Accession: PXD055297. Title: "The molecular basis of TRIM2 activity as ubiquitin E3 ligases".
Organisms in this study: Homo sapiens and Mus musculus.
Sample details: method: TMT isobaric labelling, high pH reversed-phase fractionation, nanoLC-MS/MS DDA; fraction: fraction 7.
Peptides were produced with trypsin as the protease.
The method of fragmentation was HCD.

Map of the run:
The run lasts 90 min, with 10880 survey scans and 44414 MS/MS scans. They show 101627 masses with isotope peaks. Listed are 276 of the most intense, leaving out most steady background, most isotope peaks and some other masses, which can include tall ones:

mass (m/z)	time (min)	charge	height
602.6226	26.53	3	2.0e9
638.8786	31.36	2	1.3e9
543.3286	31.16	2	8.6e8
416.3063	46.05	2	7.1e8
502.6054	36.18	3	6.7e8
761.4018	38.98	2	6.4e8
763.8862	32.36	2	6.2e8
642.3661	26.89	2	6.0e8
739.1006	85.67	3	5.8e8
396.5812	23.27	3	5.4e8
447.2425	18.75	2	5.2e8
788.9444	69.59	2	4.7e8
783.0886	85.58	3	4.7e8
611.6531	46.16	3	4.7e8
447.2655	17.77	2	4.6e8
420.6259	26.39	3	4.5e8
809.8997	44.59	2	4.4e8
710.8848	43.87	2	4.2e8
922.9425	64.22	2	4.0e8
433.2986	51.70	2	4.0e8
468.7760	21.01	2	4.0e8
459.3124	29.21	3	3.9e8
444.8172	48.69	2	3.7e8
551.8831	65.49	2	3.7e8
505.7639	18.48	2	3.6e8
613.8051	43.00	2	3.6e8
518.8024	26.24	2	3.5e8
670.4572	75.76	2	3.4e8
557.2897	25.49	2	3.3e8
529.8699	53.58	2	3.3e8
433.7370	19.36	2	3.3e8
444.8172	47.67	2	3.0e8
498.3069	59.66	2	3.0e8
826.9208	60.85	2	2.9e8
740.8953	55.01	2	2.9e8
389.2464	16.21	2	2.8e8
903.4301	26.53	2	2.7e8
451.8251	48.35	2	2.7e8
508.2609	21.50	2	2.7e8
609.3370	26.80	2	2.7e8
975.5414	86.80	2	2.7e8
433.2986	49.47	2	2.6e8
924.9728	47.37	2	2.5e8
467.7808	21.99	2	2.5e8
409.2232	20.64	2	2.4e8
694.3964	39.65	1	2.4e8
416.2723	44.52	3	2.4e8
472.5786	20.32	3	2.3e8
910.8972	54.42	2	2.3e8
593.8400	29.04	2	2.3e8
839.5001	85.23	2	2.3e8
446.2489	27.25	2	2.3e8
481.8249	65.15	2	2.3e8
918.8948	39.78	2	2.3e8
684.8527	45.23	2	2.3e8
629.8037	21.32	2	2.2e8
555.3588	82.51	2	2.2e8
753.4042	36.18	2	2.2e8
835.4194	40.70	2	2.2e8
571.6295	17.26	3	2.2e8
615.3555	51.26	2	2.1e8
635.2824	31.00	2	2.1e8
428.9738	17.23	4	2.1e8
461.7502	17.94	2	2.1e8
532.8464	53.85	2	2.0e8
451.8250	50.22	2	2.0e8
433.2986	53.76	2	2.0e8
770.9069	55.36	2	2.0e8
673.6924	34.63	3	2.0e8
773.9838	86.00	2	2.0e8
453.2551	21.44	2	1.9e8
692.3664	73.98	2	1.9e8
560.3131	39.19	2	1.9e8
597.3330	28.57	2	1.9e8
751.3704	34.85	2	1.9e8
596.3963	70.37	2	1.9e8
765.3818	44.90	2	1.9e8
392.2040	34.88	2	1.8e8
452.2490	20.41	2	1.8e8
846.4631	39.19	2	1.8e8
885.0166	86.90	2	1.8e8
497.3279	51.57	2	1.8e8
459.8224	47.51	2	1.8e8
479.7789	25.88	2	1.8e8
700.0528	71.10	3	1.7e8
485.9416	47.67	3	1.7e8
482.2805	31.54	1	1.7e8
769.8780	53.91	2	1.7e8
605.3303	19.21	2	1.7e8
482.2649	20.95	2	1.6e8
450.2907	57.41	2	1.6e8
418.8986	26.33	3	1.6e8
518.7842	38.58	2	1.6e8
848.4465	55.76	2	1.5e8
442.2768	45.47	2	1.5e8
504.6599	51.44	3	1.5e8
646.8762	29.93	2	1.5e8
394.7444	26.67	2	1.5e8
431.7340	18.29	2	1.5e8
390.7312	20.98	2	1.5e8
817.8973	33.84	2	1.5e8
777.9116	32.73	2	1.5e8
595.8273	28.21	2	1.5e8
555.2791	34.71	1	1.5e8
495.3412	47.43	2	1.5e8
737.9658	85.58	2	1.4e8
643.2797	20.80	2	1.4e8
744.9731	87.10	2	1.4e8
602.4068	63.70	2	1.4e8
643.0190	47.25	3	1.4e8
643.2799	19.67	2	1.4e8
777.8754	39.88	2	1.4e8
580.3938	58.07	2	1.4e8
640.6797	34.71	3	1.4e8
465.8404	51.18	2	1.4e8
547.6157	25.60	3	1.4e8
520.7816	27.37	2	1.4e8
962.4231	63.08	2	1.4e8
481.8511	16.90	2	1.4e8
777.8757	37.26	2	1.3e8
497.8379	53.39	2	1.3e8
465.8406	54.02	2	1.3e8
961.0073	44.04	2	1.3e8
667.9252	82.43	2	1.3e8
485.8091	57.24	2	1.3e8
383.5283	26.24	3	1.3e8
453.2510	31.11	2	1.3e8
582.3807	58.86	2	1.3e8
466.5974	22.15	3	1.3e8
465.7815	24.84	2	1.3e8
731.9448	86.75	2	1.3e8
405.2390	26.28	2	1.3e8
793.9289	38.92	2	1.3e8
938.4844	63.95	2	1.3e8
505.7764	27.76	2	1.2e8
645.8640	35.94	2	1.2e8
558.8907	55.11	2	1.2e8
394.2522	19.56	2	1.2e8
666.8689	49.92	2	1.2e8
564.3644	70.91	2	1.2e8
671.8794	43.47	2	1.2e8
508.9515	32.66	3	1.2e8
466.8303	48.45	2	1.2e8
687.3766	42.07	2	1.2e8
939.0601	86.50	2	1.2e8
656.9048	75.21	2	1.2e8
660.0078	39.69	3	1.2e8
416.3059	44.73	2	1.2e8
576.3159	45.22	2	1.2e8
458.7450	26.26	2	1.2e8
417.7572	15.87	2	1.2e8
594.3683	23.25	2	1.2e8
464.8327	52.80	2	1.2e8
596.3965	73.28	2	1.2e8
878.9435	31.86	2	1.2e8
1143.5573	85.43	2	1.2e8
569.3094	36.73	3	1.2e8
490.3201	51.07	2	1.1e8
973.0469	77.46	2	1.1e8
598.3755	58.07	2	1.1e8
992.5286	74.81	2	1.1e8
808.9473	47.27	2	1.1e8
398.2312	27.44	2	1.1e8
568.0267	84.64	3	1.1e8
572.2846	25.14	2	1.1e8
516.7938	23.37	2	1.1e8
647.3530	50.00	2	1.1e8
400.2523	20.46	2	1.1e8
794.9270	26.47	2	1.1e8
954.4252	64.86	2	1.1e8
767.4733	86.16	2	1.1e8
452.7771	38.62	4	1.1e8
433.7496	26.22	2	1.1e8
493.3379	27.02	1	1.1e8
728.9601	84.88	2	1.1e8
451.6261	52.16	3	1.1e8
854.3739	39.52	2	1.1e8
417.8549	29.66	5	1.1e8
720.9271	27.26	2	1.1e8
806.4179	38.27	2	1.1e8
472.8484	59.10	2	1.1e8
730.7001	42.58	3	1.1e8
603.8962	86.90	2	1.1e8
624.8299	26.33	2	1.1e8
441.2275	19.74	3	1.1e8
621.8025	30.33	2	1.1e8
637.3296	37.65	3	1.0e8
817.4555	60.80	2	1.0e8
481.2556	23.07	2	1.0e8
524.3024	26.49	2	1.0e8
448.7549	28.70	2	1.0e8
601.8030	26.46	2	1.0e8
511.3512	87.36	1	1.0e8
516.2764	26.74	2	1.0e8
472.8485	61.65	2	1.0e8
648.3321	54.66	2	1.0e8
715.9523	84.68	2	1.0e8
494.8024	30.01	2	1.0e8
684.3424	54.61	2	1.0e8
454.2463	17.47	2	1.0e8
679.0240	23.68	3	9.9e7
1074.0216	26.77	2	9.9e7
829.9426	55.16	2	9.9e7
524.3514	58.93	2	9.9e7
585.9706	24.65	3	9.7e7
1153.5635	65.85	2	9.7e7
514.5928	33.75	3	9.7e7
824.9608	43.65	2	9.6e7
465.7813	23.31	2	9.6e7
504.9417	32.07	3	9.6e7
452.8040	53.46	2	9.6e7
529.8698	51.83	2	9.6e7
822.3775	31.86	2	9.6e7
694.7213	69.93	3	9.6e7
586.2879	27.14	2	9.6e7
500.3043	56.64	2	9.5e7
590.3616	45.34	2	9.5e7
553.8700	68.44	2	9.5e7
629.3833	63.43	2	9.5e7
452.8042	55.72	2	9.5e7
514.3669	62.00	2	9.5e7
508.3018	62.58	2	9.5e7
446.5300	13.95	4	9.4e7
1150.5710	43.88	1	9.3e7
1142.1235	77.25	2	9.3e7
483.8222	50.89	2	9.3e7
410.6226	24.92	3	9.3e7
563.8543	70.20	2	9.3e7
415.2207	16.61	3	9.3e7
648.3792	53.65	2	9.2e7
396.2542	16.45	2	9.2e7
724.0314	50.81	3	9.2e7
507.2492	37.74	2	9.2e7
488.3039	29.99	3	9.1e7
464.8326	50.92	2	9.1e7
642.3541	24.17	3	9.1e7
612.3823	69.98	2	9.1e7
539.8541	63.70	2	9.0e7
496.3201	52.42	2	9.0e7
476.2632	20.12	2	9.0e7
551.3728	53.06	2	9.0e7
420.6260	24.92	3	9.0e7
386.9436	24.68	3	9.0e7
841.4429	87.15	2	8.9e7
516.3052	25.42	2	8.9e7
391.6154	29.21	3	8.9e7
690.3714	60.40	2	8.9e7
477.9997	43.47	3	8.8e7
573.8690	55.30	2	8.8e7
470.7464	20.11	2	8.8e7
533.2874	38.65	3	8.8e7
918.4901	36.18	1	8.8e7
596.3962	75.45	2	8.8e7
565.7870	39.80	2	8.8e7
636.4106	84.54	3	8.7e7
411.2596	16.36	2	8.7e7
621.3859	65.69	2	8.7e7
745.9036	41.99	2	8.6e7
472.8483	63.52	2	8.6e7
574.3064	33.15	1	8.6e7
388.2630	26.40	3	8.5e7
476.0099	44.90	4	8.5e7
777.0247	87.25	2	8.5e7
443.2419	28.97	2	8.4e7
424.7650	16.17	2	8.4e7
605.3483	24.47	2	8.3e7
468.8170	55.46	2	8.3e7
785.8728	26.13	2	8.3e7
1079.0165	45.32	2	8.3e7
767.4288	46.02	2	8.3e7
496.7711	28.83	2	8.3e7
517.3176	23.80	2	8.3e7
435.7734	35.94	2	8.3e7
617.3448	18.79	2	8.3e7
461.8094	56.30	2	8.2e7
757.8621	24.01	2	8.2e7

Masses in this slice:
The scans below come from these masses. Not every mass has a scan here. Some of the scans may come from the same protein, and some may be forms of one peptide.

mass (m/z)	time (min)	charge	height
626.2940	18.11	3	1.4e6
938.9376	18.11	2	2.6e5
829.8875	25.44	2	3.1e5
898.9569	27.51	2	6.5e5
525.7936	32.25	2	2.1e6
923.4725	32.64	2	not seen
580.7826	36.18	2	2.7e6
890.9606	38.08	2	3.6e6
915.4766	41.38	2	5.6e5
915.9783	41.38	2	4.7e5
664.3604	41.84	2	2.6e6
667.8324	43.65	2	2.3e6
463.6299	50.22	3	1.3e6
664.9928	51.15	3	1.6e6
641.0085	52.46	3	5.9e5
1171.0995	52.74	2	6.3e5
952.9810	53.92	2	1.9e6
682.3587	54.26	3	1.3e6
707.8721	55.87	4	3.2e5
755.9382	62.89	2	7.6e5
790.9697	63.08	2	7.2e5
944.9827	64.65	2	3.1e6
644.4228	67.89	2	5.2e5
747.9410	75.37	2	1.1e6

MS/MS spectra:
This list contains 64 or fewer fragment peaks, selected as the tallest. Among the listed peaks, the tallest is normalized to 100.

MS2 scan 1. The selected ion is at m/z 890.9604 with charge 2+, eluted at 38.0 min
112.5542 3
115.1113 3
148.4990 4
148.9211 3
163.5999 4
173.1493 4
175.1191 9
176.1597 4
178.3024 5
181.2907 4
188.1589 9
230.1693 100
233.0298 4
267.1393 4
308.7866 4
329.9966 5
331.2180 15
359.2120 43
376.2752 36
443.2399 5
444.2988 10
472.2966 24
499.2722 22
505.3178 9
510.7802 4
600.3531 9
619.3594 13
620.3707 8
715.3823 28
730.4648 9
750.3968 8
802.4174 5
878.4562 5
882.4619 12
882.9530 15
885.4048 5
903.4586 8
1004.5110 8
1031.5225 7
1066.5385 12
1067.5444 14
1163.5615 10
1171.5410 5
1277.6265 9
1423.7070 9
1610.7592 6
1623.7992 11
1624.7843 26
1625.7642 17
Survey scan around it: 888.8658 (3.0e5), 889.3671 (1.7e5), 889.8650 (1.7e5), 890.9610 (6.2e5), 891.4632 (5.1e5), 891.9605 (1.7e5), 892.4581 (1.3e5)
Assignments: 376.28 -> y1 +K[TMT6plex] | 505.32 -> y2 +E | 619.36 -> y3 +N | 750.40 -> y4 +M | 878.46 -> y5 +Q | 1066.54 -> y7 +ST | 359.21 -> b1 +[TMT6plex]-E | 472.30 -> b2 +L | 600.35 -> b3 +Q | 715.38 -> b4 +D | 802.42 -> b5 +S | 903.46 -> b6 +T | 1031.52 -> b7 +Q | 1163.56 -> y8-H2O | 331.22 -> a1 | 444.30 -> a2 | 230.17 -> intact tag | 1067.54 -> y7 M+1
Best hit: [TMT6plex]-ELQDSTQMNEK[TMT6plex] (firm, 99%)

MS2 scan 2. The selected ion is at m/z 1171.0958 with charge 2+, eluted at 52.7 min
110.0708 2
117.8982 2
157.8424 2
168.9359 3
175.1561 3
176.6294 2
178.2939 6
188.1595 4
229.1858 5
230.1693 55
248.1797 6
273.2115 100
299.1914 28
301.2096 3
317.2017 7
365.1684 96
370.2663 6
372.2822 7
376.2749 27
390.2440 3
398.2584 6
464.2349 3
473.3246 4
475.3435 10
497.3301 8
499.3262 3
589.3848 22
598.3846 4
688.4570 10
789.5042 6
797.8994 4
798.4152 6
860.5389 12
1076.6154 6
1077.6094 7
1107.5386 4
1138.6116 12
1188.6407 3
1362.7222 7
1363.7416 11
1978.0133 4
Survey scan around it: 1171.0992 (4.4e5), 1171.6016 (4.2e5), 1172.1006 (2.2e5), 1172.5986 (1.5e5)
Assignments: 376.27 -> y1 +K[TMT6plex] | 475.34 -> y2 +V | 589.38 -> y3 +N | 688.46 -> y4 +V | 789.50 -> y5 +T | 860.54 -> y6 +A | 1076.62 -> y8 +SE | 1188.64 -> y9-NH3 | 230.17 -> intact tag | 1077.61 -> y8 M+1
Best hit: [TMT6plex]-C[Carbamidomethyl]VVTGEDGSESEATVNVK[TMT6plex] selected as M+2 (good, 90%)

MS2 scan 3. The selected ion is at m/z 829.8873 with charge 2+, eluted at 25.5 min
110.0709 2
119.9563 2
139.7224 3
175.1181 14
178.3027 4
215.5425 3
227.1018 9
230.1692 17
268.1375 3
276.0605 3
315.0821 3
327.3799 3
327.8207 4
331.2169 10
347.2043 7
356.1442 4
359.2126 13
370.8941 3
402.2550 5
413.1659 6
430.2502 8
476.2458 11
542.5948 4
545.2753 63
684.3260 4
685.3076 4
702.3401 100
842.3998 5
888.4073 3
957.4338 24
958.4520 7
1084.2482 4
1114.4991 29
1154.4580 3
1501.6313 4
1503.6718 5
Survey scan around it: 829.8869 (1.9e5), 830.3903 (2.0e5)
Assignments: 175.12 -> y1 +R | 347.20 -> y3 +AT | 476.25 -> y4 +E | 702.34 -> y6 +PE | 888.41 -> y8 +AD | 1114.50 -> y10 +PE | 359.21 -> b1 +[TMT6plex]-E | 430.25 -> b2 +A | 545.28 -> b3 +D | 842.40 -> b6 +PEA | 957.43 -> b7 +D | 684.33 -> y6-H2O | 685.31 -> y6-NH3 | 331.22 -> a1 | 402.26 -> a2 | 227.10 -> internal-PE | 356.14 -> internal-PEE | 413.17 -> internal-ADPE | 230.17 -> intact tag
Best hit: [TMT6plex]-EADPEADPEEATR (firm, 99%)

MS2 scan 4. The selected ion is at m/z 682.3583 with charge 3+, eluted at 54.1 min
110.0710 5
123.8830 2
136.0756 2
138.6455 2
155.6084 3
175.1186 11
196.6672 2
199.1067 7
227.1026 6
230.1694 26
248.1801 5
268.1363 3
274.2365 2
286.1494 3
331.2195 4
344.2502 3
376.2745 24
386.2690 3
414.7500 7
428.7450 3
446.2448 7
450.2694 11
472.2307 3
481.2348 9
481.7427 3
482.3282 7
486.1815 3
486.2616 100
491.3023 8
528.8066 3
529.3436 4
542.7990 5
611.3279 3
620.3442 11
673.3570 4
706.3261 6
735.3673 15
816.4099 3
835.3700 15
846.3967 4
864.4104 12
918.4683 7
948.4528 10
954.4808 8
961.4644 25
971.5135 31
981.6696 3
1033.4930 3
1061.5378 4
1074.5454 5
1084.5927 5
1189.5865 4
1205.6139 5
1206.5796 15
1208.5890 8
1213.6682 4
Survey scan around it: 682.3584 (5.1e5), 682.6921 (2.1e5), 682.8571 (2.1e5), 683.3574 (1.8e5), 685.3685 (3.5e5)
Assignments: 376.27 -> y1 +K[TMT6plex] | 491.30 -> y2 +D | 620.34 -> y3 +E | 735.37 -> y4 +D | 864.41 -> y5 +E | 961.46 -> y6 +P | 481.23 -> y6++ | 1074.55 -> y7 +I | 1189.59 -> y8 +D | 386.27 -> b1 +[TMT6plex]-R | 428.75 -> b5++ | 971.51 -> b6 +D | 486.26 -> b6++ | 1084.59 -> b7 +I | 542.80 -> b7++ | 846.40 -> y5-H2O | 472.23 -> y6-H2O++ | 482.33 -> b2-NH3 | 954.48 -> b6-NH3 | 199.11 -> internal-PE-CO | 227.10 -> internal-PE | 230.17 -> intact tag
Best hit: [TMT6plex]-RIPMEDIPEDEDK[TMT6plex] (firm, 99%)

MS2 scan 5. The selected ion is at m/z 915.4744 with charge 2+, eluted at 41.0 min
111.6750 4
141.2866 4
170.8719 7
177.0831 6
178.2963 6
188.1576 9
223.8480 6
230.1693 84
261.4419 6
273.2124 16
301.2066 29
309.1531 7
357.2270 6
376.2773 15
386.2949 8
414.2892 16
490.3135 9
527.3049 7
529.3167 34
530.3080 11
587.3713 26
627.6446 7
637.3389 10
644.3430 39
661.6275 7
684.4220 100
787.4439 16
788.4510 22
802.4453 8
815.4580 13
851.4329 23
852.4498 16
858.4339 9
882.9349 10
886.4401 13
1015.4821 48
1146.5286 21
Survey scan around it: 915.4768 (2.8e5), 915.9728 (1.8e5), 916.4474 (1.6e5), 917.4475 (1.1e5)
Assignments: 376.28 -> y1 +K[TMT6plex] | 490.31 -> y2 +N | 587.37 -> y3 +P | 684.42 -> y4 +P | 815.46 -> y5 +M | 301.21 -> b1 +[TMT6plex]-A | 414.29 -> b2 +I | 529.32 -> b3 +D | 644.34 -> b4 +D | 886.44 -> b6 +NQ | 1015.48 -> b7 +E | 1146.53 -> b8 +M | 273.21 -> a1 | 386.29 -> a2 | 309.15 -> internal-PPN | 230.17 -> intact tag
Best hit: [TMT6plex]-AIDDNQEMPPNK[TMT6plex] (firm, 99%)

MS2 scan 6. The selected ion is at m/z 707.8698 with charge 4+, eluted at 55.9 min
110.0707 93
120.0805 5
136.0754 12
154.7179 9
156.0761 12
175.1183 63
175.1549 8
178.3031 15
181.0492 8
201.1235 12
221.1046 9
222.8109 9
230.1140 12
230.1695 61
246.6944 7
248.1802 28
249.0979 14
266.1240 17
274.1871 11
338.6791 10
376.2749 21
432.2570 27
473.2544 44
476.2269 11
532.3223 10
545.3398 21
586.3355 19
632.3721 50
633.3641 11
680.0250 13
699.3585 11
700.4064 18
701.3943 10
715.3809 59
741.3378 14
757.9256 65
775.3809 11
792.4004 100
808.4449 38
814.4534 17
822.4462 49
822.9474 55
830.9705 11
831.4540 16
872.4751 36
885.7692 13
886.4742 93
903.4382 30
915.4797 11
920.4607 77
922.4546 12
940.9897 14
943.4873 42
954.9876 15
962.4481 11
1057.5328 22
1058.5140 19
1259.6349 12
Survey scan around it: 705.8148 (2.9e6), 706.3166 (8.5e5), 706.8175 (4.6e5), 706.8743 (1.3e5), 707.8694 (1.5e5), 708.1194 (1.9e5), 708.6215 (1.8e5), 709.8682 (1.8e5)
Assignments: 175.12 -> y1 +R | 432.26 -> y4 +GSL | 545.34 -> y5 +L | 632.37 -> y6 +S | 792.40 -> y7 +C[Carbamidomethyl] | 920.46 -> y8 +Q | 473.25 -> b2 +[TMT6plex]-QD | 586.34 -> b3 +L | 715.38 -> b4 +E | 814.45 -> b5 +V | 943.49 -> b6 +E | 700.41 -> b8++ +VK[TMT6plex] | 757.93 -> b9++ +D | 822.45 -> b10++ +E | 886.47 -> b11++ +Q | 775.38 -> y7-NH3 | 903.44 -> y8-NH3 | 201.12 -> internal-SL | 266.12 -> internal-QH | 110.07 -> imm H | 230.17 -> intact tag | 822.95 -> b10++ M+1
Best hit: [TMT6plex]-QDLEVEVK[TMT6plex]DEQHQC[Carbamidomethyl]SLGSLR (firm, 99%)

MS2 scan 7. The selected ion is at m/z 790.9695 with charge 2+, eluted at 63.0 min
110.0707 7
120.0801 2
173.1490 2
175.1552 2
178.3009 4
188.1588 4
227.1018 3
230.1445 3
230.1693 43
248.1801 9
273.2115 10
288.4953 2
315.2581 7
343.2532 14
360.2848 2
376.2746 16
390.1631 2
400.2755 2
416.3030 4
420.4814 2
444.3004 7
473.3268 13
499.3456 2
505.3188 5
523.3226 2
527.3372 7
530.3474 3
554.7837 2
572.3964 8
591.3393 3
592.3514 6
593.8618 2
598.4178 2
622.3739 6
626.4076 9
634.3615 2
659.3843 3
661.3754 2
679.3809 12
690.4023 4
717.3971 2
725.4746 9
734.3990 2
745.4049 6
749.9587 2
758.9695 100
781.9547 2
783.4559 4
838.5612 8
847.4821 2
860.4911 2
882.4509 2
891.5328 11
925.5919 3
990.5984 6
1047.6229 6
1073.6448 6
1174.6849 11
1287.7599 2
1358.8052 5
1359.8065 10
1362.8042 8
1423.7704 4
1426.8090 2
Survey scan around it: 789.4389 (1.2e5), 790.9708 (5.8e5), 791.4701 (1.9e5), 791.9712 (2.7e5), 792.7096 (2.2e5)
Assignments: 376.27 -> y1 +K[TMT6plex] | 505.32 -> y2 +E | 592.35 -> y3 +S | 679.38 -> y4 +S | 891.53 -> y6 +VL | 990.60 -> y7 +V | 343.25 -> b1 +[TMT6plex]-L | 444.30 -> b2 +T | 591.34 -> b3 +M[Oxidation] | 690.40 -> b4 +V | 661.38 -> y4-H2O | 1073.64 -> y8-CH4SO | 1174.68 -> y9-CH4SO | 527.34 -> b3-CH4SO | 626.41 -> b4-CH4SO | 725.47 -> b5-CH4SO | 838.56 -> b6-CH4SO | 925.59 -> b7-CH4SO | 315.26 -> a1 | 416.30 -> a2 | 758.97 -> p-CH4SO++ | 781.95 -> p-H2O++ | 230.17 -> intact tag
Best hit: [TMT6plex]-LTM[Oxidation]VVLSSEK[TMT6plex] (firm, 99%)

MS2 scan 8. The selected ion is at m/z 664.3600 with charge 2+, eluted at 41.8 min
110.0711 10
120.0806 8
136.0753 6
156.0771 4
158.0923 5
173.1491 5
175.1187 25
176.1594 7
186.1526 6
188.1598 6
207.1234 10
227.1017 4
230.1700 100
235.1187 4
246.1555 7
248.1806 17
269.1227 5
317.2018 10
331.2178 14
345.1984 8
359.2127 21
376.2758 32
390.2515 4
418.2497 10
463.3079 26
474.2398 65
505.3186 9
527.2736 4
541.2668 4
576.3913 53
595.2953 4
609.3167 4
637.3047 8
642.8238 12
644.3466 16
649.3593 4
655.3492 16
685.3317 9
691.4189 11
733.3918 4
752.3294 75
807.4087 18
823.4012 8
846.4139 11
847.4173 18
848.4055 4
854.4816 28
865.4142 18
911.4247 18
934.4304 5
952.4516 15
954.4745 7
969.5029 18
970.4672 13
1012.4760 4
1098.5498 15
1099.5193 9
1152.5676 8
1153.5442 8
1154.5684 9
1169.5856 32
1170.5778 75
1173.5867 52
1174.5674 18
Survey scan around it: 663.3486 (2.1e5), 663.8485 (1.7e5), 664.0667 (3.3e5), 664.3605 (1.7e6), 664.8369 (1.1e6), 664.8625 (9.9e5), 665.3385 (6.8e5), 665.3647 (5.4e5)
Assignments: 376.28 -> y1 +K[TMT6plex] | 463.31 -> y2 +S | 576.39 -> y3 +L | 691.42 -> y4 +D | 854.48 -> y5 +Y | 969.50 -> y6 +D | 359.21 -> b1 +[TMT6plex]-E | 474.24 -> b2 +D | 637.30 -> b3 +Y | 752.33 -> b4 +D | 865.41 -> b5 +L | 952.45 -> b6 +S | 934.43 -> b6-H2O | 331.22 -> a1 | 655.35 -> p-H2O++ | 136.08 -> imm Y | 230.17 -> intact tag
Best hit: [TMT6plex]-EDYDLSK[TMT6plex] (firm, 99%)

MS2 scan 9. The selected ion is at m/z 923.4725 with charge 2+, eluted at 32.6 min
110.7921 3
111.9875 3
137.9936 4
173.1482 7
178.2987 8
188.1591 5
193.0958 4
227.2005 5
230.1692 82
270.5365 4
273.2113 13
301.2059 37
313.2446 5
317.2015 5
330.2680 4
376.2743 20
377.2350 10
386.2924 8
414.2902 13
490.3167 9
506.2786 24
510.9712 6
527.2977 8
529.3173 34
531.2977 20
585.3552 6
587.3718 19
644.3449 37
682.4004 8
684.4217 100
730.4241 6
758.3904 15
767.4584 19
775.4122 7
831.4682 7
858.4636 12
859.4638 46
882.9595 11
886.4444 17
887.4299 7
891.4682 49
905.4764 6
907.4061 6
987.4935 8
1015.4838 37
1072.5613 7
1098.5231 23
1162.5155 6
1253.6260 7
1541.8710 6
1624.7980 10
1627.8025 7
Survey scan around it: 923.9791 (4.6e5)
Relative to scan 5, the neutral mass is about 16.00 Da heavier. The peaks in common include that scan's b3, b4, b6, b7, y1, y2, y3 and y4. Moved by the same mass: that scan's b8 to 1162.52, y5 to 831.47.
Assignments: 376.27 -> y1 +K[TMT6plex] | 490.32 -> y2 +N | 587.37 -> y3 +P | 684.42 -> y4 +P | 831.47 -> y5 +M[Oxidation] | 301.21 -> b1 +[TMT6plex]-A | 414.29 -> b2 +I | 529.32 -> b3 +D | 644.34 -> b4 +D | 758.39 -> b5 +N | 886.44 -> b6 +Q | 1015.48 -> b7 +E | 1162.52 -> b8 +M[Oxidation] | 767.46 -> y5-CH4SO | 1253.63 -> y9-CH4SO | 1098.52 -> b8-CH4SO | 273.21 -> a1 | 386.29 -> a2 | 987.49 -> a7 | 891.47 -> p-CH4SO++ | 230.17 -> intact tag
Best hit: [TMT6plex]-AIDDNQEM[Oxidation]PPNK[TMT6plex] (firm, 99%)

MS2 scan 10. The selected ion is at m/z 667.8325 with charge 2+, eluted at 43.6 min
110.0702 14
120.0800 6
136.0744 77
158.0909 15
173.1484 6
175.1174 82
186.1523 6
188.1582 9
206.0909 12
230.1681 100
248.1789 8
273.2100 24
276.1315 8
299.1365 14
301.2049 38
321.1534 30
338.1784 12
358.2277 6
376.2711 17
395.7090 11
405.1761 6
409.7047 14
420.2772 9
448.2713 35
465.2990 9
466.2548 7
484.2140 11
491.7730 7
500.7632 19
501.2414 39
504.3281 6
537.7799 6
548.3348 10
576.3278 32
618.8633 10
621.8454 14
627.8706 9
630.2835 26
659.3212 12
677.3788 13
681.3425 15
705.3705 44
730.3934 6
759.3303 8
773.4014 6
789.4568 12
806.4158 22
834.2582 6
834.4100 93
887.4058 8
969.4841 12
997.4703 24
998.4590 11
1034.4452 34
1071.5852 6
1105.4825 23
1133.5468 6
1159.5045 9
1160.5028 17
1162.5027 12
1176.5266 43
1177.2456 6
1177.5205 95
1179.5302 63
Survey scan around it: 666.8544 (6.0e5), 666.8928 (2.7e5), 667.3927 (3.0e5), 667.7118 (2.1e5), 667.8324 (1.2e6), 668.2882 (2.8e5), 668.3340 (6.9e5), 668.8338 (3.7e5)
Assignments: 175.12 -> y1 +R | 338.18 -> y2 +Y | 501.24 -> y3 +Y | 630.28 -> y4 +E | 759.33 -> y5 +E | 1034.45 -> y7 +FQ | 301.20 -> b1 +[TMT6plex]-A | 448.27 -> b2 +F | 576.33 -> b3 +Q | 705.37 -> b4 +E | 834.41 -> b5 +E | 997.47 -> b6 +Y | 158.09 -> y1-NH3 | 321.15 -> y2-NH3 | 484.21 -> y3-NH3 | 273.21 -> a1 | 420.28 -> a2 | 548.33 -> a3 | 677.38 -> a4 | 806.42 -> a5 | 969.48 -> a6 | 659.32 -> p-NH3++ | 276.13 -> internal-FQ | 405.18 -> internal-FQE | 120.08 -> imm F | 136.07 -> imm Y | 230.17 -> intact tag
Best hit: [TMT6plex]-AFQEEYYR (firm, 99%)

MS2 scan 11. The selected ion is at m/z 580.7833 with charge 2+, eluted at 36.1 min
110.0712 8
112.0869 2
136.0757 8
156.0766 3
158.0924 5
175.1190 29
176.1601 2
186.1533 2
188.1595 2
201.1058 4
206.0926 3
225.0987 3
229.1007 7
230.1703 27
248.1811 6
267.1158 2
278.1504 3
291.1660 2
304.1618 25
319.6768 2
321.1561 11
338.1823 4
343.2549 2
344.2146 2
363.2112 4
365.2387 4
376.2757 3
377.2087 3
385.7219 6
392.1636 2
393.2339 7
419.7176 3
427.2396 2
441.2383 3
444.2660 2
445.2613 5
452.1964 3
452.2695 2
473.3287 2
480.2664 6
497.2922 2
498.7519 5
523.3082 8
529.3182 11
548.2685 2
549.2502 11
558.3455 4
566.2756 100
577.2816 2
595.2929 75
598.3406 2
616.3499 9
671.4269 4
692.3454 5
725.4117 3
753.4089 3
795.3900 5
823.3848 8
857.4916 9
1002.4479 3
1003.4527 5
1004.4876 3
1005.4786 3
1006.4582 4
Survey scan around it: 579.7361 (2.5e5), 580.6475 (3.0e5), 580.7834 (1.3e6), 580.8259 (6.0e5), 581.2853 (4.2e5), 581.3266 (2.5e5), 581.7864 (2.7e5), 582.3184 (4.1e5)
Assignments: 175.12 -> y1 +R | 338.18 -> y2 +Y | 566.28 -> y4 +PM | 393.23 -> b1 +[TMT6plex]-Y | 480.27 -> b2 +S | 595.29 -> b3 +D | 692.35 -> b4 +P | 823.38 -> b5 +M | 158.09 -> y1-NH3 | 321.16 -> y2-NH3 | 452.20 -> y3-NH3 | 548.27 -> y4-H2O | 549.25 -> y4-NH3 | 577.28 -> b3-H2O | 365.24 -> a1 | 452.27 -> a2 | 795.39 -> a5 | 201.11 -> internal-PM-CO | 229.10 -> internal-PM | 392.16 -> internal-PMY | 112.09 -> imm R-NH3 | 136.08 -> imm Y | 230.17 -> intact tag
Best hit: [TMT6plex]-YSDPMYR (firm, 99%)

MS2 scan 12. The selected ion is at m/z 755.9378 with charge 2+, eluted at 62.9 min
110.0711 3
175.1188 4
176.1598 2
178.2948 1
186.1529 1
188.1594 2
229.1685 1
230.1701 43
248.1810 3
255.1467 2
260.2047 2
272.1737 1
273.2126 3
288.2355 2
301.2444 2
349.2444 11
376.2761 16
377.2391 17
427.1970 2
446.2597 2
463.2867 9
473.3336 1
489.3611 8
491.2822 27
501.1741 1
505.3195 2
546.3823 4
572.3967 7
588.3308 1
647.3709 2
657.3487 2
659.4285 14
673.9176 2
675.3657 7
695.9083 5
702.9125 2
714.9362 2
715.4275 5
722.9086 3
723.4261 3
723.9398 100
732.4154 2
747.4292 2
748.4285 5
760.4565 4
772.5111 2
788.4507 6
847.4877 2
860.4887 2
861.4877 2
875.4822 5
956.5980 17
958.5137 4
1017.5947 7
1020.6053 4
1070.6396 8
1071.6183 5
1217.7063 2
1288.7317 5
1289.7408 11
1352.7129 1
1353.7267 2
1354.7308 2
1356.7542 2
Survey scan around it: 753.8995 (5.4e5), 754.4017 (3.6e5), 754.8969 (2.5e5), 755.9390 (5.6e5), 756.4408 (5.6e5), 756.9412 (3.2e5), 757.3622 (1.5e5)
Assignments: 376.28 -> y1 +K[TMT6plex] | 489.36 -> y2 +I | 723.43 -> y4 +SM[Oxidation] | 1020.61 -> y7 +PSI | 377.24 -> b1 +[TMT6plex]-F | 491.28 -> b2 +N | 588.33 -> b3 +P | 675.37 -> b4 +S | 788.45 -> b5 +I | 875.48 -> b6 +S | 572.40 -> y3-CH4SO | 659.43 -> y4-CH4SO | 772.51 -> y5-CH4SO | 956.60 -> y7-CH4SO | 1070.64 -> y8-CH4SO | 958.51 -> b7-CH4SO | 349.24 -> a1 | 463.29 -> a2 | 647.37 -> a4 | 760.46 -> a5 | 847.49 -> a6 | 723.94 -> p-CH4SO++ | 747.43 -> p-NH3++ | 230.17 -> intact tag
Best hit: [TMT6plex]-FNPSISM[Oxidation]IK[TMT6plex] (firm, 99%)

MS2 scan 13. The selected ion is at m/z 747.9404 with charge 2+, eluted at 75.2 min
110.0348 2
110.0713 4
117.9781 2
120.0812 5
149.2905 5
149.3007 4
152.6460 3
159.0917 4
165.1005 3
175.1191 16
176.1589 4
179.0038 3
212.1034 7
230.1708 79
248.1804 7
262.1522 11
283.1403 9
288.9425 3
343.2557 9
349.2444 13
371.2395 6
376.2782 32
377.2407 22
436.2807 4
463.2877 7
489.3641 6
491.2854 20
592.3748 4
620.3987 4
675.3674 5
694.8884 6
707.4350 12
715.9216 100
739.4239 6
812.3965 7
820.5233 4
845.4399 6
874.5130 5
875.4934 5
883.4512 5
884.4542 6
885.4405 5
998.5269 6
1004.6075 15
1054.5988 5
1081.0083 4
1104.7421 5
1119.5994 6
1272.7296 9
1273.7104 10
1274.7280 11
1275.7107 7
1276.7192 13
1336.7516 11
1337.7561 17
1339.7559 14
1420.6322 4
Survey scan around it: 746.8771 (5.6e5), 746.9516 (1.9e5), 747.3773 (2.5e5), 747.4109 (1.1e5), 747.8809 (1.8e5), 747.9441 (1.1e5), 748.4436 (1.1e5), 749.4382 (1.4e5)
Compared with scan 12, the neutral mass is about 15.99 Da lighter. The peaks in common include scan 12's b1, b2, b4, b6, y1 and y2. Moved by the same mass: scan 12's y4 to 707.44, y7 to 1004.61.
Assignments: 376.28 -> y1 +K[TMT6plex] | 489.36 -> y2 +I | 620.40 -> y3 +M | 707.44 -> y4 +S | 820.52 -> y5 +I | 1004.61 -> y7 +PS | 377.24 -> b1 +[TMT6plex]-F | 491.29 -> b2 +N | 675.37 -> b4 +PS | 875.49 -> b6 +IS | 1119.60 -> b8 +MI | 349.24 -> a1 | 463.29 -> a2 | 739.42 -> p-NH3++ | 120.08 -> imm F | 230.17 -> intact tag
Best hit: [TMT6plex]-FNPSISMIK[TMT6plex] (firm, 99%)

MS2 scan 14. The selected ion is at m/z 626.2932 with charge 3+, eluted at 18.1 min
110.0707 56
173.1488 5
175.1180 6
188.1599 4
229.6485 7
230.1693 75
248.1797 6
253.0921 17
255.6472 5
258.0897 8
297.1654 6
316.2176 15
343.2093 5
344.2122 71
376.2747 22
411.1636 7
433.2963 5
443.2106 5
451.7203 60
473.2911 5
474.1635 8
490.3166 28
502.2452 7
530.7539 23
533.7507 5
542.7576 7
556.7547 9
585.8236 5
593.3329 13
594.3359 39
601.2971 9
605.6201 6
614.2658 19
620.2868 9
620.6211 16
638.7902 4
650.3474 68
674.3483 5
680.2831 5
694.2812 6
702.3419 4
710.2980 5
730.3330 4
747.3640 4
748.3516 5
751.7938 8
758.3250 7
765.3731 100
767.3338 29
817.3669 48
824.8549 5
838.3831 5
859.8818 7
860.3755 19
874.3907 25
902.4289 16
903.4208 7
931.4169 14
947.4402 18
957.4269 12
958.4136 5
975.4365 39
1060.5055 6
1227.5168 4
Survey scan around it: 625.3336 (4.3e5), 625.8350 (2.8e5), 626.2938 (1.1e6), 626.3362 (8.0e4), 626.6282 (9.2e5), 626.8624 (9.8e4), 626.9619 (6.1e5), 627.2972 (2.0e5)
Assignments: 376.27 -> y1 +K[TMT6plex] | 490.32 -> y2 +N | 650.35 -> y3 +C[Carbamidomethyl] | 765.37 -> y4 +D | 902.43 -> y5 +H | 451.72 -> y5++ | 502.25 -> y6++ +T | 1060.51 -> y7 +G | 530.75 -> y7++ | 638.79 -> y9++ +TD | 767.33 -> y11++ +PC[Carbamidomethyl] | 344.21 -> b1 +[TMT6plex]-N | 601.30 -> b3 +PC[Carbamidomethyl] | 702.34 -> b4 +T | 817.37 -> b5 +D | 874.39 -> b6 +G | 975.44 -> b7 +T | 556.75 -> b8++ +H | 1227.52 -> b9 +D | 614.27 -> b9++ | 694.28 -> b10++ +C[Carbamidomethyl] | 473.29 -> y2-NH3 | 747.36 -> y4-H2O | 748.35 -> y4-NH3 | 443.21 -> y5-NH3++ | 710.30 -> y10-NH3++ | 758.33 -> y11-H2O++ | 957.43 -> b7-H2O | 958.41 -> b7-NH3 | 316.22 -> a1 | 674.35 -> a4 | 947.44 -> a7 | 620.29 -> p-H2O+++ | 620.62 -> p-NH3+++ | 253.09 -> internal-HD | 258.09 -> internal-PC[Carbamidomethyl] | 411.16 -> internal-DGTH | 474.16 -> internal-PC[Carbamidomethyl]TD | 110.07 -> imm H | 230.17 -> intact tag
Best hit: [TMT6plex]-NPC[Carbamidomethyl]TDGTHDC[Carbamidomethyl]NK[TMT6plex] (firm, 99%)

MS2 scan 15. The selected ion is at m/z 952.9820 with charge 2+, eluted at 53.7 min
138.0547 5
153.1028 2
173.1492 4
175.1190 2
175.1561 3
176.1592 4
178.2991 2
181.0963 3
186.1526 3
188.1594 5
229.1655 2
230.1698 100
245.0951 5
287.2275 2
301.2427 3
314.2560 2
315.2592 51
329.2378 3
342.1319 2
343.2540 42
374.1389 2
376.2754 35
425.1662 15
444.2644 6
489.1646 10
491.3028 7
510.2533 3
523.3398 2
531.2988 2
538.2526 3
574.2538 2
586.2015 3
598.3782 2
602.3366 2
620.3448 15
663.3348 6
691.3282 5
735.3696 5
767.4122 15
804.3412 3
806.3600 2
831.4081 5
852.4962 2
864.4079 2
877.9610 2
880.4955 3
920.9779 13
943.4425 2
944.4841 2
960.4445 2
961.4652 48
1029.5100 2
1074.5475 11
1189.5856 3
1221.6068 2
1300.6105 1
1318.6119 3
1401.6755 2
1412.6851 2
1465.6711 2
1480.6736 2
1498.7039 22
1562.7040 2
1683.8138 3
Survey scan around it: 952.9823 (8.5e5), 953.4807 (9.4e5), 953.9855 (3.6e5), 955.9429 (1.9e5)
Against scan 4, the neutral mass is about 140.10 Da lighter. The peaks in common include that scan's y1, y2, y3, y4, y5, y6, y7 and y8. Moved by the same mass: that scan's b6 to 831.41 (b5 here), b7 to 944.48 (b6 here).
Assignments: 376.28 -> y1 +K[TMT6plex] | 491.30 -> y2 +D | 620.34 -> y3 +E | 735.37 -> y4 +D | 864.41 -> y5 +E | 961.47 -> y6 +P | 1074.55 -> y7 +I | 1189.59 -> y8 +D | 1318.61 -> y9 +E | 1465.67 -> y10 +M[Oxidation] | 1562.70 -> y11 +P | 343.25 -> b1 +[TMT6plex]-I | 831.41 -> b5 | 944.48 -> b6 +I | 602.34 -> y3-H2O | 943.44 -> y6-H2O | 1300.61 -> y9-H2O | 1498.70 -> y11-CH4SO | 523.34 -> b3-CH4SO | 767.41 -> b5-CH4SO | 880.50 -> b6-CH4SO | 315.26 -> a1 | 920.98 -> p-CH4SO++ | 245.10 -> internal-PM[Oxidation] | 374.14 -> internal-PM[Oxidation]E | 489.16 -> internal-PM[Oxidation]ED | 586.20 -> internal-PEDED | 230.17 -> intact tag
Best hit: [TMT6plex]-IPM[Oxidation]EDIPEDEDK[TMT6plex] (firm, 99%)

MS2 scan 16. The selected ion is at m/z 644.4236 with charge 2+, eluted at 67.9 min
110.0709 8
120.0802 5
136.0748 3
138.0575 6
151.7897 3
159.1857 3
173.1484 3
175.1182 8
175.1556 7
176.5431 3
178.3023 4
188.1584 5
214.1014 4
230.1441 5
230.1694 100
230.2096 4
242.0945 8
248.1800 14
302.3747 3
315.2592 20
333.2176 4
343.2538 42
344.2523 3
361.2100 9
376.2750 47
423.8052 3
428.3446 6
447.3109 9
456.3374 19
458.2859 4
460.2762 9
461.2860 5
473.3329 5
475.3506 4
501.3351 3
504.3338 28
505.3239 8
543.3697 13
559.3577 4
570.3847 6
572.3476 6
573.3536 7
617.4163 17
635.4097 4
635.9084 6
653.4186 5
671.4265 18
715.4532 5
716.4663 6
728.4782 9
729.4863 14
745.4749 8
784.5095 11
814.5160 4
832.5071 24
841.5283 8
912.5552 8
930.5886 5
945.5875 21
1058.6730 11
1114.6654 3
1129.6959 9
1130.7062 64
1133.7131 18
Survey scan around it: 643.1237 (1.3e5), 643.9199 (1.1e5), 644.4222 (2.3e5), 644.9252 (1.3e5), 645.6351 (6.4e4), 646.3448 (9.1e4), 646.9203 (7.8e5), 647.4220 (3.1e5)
Assignments: 376.28 -> y1 +K[TMT6plex] | 504.33 -> y2 +Q | 617.42 -> y3 +I | 745.47 -> y4 +Q | 832.51 -> y5 +S | 945.59 -> y6 +L | 343.25 -> b1 +[TMT6plex]-I | 456.34 -> b2 +L | 543.37 -> b3 +S | 671.43 -> b4 +Q | 784.51 -> b5 +I | 653.42 -> b4-H2O | 315.26 -> a1 | 428.34 -> a2 | 635.91 -> p-NH3++ | 230.17 -> intact tag
Best hit: [TMT6plex]-ILSQIQK[TMT6plex] (good, 85%); or [TMT6plex]-LLSQLQK[TMT6plex] (speculative, 5%); or [TMT6plex]-ILSQLQK[TMT6plex] (speculative, 5%)
Leucine and isoleucine cannot be told apart here.

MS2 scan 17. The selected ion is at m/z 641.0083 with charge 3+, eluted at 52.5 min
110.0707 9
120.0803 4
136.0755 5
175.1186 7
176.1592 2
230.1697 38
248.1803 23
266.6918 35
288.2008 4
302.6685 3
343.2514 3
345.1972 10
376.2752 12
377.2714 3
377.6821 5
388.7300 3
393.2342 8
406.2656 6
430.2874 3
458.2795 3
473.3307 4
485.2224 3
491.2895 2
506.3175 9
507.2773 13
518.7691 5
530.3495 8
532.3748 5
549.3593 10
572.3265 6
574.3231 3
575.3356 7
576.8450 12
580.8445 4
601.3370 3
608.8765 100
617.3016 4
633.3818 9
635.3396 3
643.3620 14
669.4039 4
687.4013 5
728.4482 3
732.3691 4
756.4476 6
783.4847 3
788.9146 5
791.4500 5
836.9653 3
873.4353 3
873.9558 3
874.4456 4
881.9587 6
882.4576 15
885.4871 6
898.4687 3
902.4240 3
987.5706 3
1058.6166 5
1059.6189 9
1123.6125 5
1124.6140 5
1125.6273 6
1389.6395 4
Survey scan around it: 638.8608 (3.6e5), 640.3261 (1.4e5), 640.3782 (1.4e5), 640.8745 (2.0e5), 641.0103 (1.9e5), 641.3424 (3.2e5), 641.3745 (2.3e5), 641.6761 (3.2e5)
Assignments: 175.12 -> y1 +R | 532.37 -> y2 +K[TMT6plex] | 266.69 -> y2++ | 388.73 -> y4++ +ED | 518.77 -> y6++ +ME | 732.37 -> y10++ | 788.91 -> y11++ +I | 345.20 -> b1 +[TMT6plex]-D | 458.28 -> b2 +I | 572.33 -> b3 +N | 643.36 -> b4 +A | 756.45 -> b5 +I | 885.49 -> b6 +E | 1389.64 -> b10 | 873.96 -> b11++ +K[TMT6plex] | 430.29 -> a2 | 728.45 -> a5 | 635.34 -> p-NH3+++ | 230.17 -> intact tag
Best hit: [TMT6plex]-DINAIEMEEDK[TMT6plex]R (firm, 99%)

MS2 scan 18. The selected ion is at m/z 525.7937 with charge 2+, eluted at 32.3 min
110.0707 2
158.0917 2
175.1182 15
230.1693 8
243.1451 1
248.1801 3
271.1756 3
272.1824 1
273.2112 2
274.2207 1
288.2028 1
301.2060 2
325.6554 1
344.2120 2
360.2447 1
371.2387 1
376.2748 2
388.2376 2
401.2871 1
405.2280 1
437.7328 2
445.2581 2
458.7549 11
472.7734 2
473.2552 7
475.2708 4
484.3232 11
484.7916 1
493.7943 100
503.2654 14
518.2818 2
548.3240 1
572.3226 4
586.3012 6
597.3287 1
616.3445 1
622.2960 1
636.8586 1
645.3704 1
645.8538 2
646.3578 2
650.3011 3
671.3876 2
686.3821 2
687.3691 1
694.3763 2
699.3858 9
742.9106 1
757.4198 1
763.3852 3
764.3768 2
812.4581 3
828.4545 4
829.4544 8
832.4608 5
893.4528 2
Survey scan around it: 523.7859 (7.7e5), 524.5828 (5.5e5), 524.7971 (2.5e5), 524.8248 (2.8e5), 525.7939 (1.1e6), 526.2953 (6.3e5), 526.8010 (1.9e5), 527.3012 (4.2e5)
Assignments: 175.12 -> y1 +R | 288.20 -> y2 +I | 401.29 -> y3 +L | 548.32 -> y4 +M[Oxidation] | 301.21 -> b1 +[TMT6plex]-A | 388.24 -> b2 +S | 503.27 -> b3 +D | 650.30 -> b4 +M[Oxidation] | 763.39 -> b5 +L | 158.09 -> y1-NH3 | 271.18 -> y2-NH3 | 484.32 -> y4-CH4SO | 686.38 -> y6-CH4SO | 586.30 -> b4-CH4SO | 699.39 -> b5-CH4SO | 273.21 -> a1 | 360.24 -> a2 | 475.27 -> a3 | 493.79 -> p-CH4SO++ | 230.17 -> intact tag
Best hit: [TMT6plex]-ASDM[Oxidation]LIR (firm, 99%)

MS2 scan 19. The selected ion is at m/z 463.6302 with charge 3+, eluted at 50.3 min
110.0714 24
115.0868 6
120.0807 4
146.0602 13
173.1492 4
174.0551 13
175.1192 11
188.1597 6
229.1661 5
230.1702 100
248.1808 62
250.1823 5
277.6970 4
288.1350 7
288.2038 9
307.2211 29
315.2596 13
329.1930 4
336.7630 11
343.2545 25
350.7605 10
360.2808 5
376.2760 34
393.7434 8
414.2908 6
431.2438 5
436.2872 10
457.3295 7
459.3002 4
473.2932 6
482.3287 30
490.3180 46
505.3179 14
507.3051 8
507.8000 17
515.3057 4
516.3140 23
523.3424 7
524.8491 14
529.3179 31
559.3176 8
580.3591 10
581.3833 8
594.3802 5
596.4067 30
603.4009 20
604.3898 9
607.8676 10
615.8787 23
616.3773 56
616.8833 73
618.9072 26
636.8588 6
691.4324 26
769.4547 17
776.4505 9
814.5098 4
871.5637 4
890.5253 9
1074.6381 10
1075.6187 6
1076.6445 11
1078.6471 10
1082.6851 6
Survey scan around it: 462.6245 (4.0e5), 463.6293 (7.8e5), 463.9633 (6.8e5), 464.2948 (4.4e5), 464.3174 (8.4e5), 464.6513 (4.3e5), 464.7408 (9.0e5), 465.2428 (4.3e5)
Assignments: 376.28 -> y1 +K[TMT6plex] | 490.32 -> y2 +N | 603.40 -> y3 +I | 890.53 -> y5 +PW[Trp->Kynurenin] | 343.25 -> b1 +[TMT6plex]-I | 250.18 -> b2++ +R | 596.41 -> b3 +P | 393.74 -> b4++ +W[Trp->Kynurenin] | 507.31 -> b6++ +IN | 473.29 -> y2-NH3 | 776.45 -> y4-NH3 | 515.31 -> y6-NH3++ | 482.33 -> b2-NH3 | 769.45 -> b4-NH3 | 315.26 -> a1 | 230.17 -> intact tag
Best hit: [TMT6plex]-IRPW[Trp->Kynurenin]INK[TMT6plex] (good, 90%)

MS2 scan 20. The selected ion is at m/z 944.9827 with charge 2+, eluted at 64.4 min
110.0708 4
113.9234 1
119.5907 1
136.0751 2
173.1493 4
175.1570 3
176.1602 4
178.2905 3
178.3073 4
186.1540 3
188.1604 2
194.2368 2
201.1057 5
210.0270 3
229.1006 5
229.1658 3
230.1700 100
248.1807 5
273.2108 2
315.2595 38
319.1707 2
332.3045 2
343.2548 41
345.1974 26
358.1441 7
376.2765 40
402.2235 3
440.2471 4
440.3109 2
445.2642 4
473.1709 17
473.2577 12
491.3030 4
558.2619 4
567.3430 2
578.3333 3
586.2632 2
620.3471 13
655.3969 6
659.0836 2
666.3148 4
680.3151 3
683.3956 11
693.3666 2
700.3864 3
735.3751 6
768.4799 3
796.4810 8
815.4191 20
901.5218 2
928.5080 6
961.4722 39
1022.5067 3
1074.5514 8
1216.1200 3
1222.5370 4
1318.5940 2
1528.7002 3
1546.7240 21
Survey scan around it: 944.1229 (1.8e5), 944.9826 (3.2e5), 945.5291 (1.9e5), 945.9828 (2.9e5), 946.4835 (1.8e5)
Relative to scan 15, this peptide measures about 16.00 Da lighter. Shared peaks include that scan's b1, y1, y2, y3, y4, y6 and y7. Shifted by that mass: scan 15's b5 to 815.42, y11 to 1546.72.
Assignments: 376.28 -> y1 +K[TMT6plex] | 491.30 -> y2 +D | 620.35 -> y3 +E | 735.38 -> y4 +D | 961.47 -> y6 +PE | 1074.55 -> y7 +I | 1546.72 -> y11 | 343.25 -> b1 +[TMT6plex]-I | 440.31 -> b2 +P | 700.39 -> b4 +ME | 815.42 -> b5 +D | 928.51 -> b6 +I | 1528.70 -> y11-H2O | 315.26 -> a1 | 201.11 -> internal-PM-CO | 229.10 -> internal-PM | 358.14 -> internal-PME | 473.17 -> internal-PMED | 230.17 -> intact tag
Best hit: [TMT6plex]-IPMEDIPEDEDK[TMT6plex] (firm, 99%)

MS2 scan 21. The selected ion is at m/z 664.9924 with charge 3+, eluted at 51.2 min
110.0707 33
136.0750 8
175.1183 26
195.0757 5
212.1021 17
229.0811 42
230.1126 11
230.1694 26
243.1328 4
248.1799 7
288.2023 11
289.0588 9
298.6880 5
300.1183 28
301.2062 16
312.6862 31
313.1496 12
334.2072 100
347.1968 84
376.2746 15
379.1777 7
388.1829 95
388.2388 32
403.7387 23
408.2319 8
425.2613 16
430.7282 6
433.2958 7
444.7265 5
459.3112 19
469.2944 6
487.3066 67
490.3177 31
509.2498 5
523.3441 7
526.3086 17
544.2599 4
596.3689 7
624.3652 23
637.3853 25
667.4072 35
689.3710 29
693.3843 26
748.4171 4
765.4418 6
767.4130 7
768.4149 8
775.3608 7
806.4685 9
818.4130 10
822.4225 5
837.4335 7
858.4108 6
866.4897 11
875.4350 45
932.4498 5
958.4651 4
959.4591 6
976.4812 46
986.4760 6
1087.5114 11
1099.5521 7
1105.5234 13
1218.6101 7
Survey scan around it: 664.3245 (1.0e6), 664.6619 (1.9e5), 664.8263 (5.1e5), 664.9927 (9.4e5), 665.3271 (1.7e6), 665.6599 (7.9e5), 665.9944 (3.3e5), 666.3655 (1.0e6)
Assignments: 175.12 -> y1 +R | 288.20 -> y2 +I | 425.26 -> y3 +H | 526.31 -> y4 +T | 689.37 -> y5 +Y | 818.41 -> y6 +E | 875.44 -> y7 +G | 976.48 -> y8 +T | 1105.52 -> y9 +E | 1218.61 -> y10 +L | 301.21 -> b1 +[TMT6plex]-A | 388.24 -> b2 +S | 487.31 -> b3 +V | 624.37 -> b4 +H | 312.69 -> b4++ | 775.36 -> b5 +C[Trioxidation] | 388.18 -> b5++ | 444.73 -> b6++ +L | 509.25 -> b7++ +E | 408.23 -> y3-NH3 | 858.41 -> y7-NH3 | 958.47 -> y8-H2O | 959.46 -> y8-NH3 | 1087.51 -> y9-H2O | 544.26 -> y9-H2O++ | 469.29 -> b3-H2O | 379.18 -> b5-H2O++ | 459.31 -> a3 | 596.37 -> a4 | 243.13 -> internal-LE | 289.06 -> internal-HC[Trioxidation] | 110.07 -> imm H | 136.08 -> imm Y | 230.17 -> intact tag
Best hit: [TMT6plex]-ASVHC[Trioxidation]LETGEYTHIR (good, 90%)

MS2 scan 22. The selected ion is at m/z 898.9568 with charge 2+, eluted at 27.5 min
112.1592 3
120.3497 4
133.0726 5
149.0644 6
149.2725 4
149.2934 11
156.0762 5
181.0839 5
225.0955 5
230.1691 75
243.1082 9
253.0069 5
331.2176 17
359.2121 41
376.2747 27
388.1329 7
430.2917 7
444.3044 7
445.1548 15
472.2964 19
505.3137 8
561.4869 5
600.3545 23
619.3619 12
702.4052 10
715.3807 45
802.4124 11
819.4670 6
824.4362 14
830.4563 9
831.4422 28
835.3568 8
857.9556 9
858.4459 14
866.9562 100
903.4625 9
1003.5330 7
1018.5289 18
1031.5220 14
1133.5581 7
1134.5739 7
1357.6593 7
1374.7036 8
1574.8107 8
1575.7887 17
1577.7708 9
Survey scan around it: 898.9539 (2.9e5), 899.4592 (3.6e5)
Compared with scan 1, this peptide measures about 15.99 Da heavier. Recurring here: that scan's b3, b4, b5, b6, b7, y1, y2 and y3.
Assignments: 376.27 -> y1 +K[TMT6plex] | 505.31 -> y2 +E | 619.36 -> y3 +N | 359.21 -> b1 +[TMT6plex]-E | 472.30 -> b2 +L | 600.35 -> b3 +Q | 715.38 -> b4 +D | 802.41 -> b5 +S | 903.46 -> b6 +T | 1031.52 -> b7 +Q | 830.46 -> y5-CH4SO | 1018.53 -> y7-CH4SO | 1133.56 -> y8-CH4SO | 1374.70 -> y10-CH4SO | 331.22 -> a1 | 444.30 -> a2 | 866.96 -> p-CH4SO++ | 230.17 -> intact tag
Best hit: [TMT6plex]-ELQDSTQM[Oxidation]NEK[TMT6plex] (firm, 99%)

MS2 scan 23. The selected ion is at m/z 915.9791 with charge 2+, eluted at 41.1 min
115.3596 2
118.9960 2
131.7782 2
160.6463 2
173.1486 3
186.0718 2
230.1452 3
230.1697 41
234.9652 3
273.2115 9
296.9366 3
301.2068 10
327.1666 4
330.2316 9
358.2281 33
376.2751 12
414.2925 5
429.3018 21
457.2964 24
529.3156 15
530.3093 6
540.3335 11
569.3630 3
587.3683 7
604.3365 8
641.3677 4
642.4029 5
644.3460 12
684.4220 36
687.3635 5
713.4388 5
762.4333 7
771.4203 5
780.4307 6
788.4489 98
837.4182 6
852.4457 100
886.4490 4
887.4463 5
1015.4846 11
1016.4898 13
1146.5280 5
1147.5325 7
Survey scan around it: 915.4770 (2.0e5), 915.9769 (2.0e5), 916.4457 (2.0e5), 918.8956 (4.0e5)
Assignments: 376.28 -> y1 +K[TMT6plex] | 587.37 -> y3 +PN | 684.42 -> y4 +P | 301.21 -> b1 +[TMT6plex]-A | 414.29 -> b2 +I | 529.32 -> b3 +D | 644.35 -> b4 +D | 886.45 -> b6 +NQ | 1015.48 -> b7 +E | 1146.53 -> b8 +M | 569.36 -> y3-H2O | 273.21 -> a1 | 230.17 -> intact tag | 887.45 -> b6 M+1 | 1016.49 -> b7 M+1 | 1147.53 -> b8 M+1
Best hit: [TMT6plex]-AIDDNQEMPPNK[TMT6plex] selected as M+1 (firm, 99%)

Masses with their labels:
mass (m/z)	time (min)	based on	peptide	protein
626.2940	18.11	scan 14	[TMT6plex]-NPC[Carbamidomethyl]TDGTHDC[Carbamidomethyl]NK[TMT6plex]	Thbs1
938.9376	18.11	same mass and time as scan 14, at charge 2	[TMT6plex]-NPC[Carbamidomethyl]TDGTHDC[Carbamidomethyl]NK[TMT6plex]	Thbs1
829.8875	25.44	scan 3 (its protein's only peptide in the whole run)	[TMT6plex]-EADPEADPEEATR	Aatf (rests on one peptide)
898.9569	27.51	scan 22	[TMT6plex]-ELQDSTQM[Oxidation]NEK[TMT6plex]	Cul2
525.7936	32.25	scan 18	[TMT6plex]-ASDM[Oxidation]LIR	Rbm25
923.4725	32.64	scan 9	[TMT6plex]-AIDDNQEM[Oxidation]PPNK[TMT6plex]	Thoc2
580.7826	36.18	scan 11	[TMT6plex]-YSDPMYR	Thbs1
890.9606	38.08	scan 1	[TMT6plex]-ELQDSTQMNEK[TMT6plex]	Cul2
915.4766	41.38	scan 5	[TMT6plex]-AIDDNQEMPPNK[TMT6plex]	Thoc2
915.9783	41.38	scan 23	[TMT6plex]-AIDDNQEMPPNK[TMT6plex] selected as M+1	Thoc2
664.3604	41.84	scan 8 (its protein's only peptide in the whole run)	[TMT6plex]-EDYDLSK[TMT6plex]	Scg3 (rests on one peptide)
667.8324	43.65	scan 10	[TMT6plex]-AFQEEYYR	Agpat4
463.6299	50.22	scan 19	[TMT6plex]-IRPW[Trp->Kynurenin]INK[TMT6plex]	Rbm25
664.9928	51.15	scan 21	[TMT6plex]-ASVHC[Trioxidation]LETGEYTHIR	Thoc2
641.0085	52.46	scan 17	[TMT6plex]-DINAIEMEEDK[TMT6plex]R	Rbm25
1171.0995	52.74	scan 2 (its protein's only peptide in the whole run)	[TMT6plex]-C[Carbamidomethyl]VVTGEDGSESEATVNVK[TMT6plex] selected as M+2	NCAM1 (rests on one peptide)
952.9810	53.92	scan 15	[TMT6plex]-IPM[Oxidation]EDIPEDEDK[TMT6plex]	Agpat4
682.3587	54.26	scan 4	[TMT6plex]-RIPMEDIPEDEDK[TMT6plex]	Agpat4
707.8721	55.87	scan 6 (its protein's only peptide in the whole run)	[TMT6plex]-QDLEVEVK[TMT6plex]DEQHQC[Carbamidomethyl]SLGSLR	Esyt2 (rests on one peptide)
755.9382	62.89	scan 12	[TMT6plex]-FNPSISM[Oxidation]IK[TMT6plex]	Cul2
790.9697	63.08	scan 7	[TMT6plex]-LTM[Oxidation]VVLSSEK[TMT6plex]	Thoc2
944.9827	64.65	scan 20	[TMT6plex]-IPMEDIPEDEDK[TMT6plex]	Agpat4
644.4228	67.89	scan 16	[TMT6plex]-ILSQIQK[TMT6plex]	Thoc2 (or a close relative)
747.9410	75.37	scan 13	[TMT6plex]-FNPSISMIK[TMT6plex]	Cul2

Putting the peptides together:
- Scans 1, 12, 13 and 22: 2 peptides of Cullin-2 (Cul2, Q9D4H8). These scans cover residues 598-608 and 711-719 of its 745 residues.
- Scans 4, 10, 15 and 20: 3 peptides of 1-acyl-sn-glycerol-3-phosphate acyltransferase delta (Agpat4, Q8K4X7). These scans cover residues 257-269 and 283-290 of its 378 residues.
- Scans 5, 7, 9, 16, 21 and 23: 4 peptides of THO complex subunit 2 (Thoc2, B1AZI6). These scans cover residues 313-322, 583-589, 912-923 and 1107-1121 of its 1594 residues. 1 of the peptides could also come from a close relative.
- Scans 11 and 14: 2 peptides of Thrombospondin-1 (Thbs1, P35441). These scans cover residues 648-659 and 669-675 of its 1170 residues.
- Scans 17, 18 and 19: 3 peptides of RNA-binding protein 25 (Rbm25, B2RY56). These scans cover residues 98-104, 262-273 and 766-772 of its 838 residues.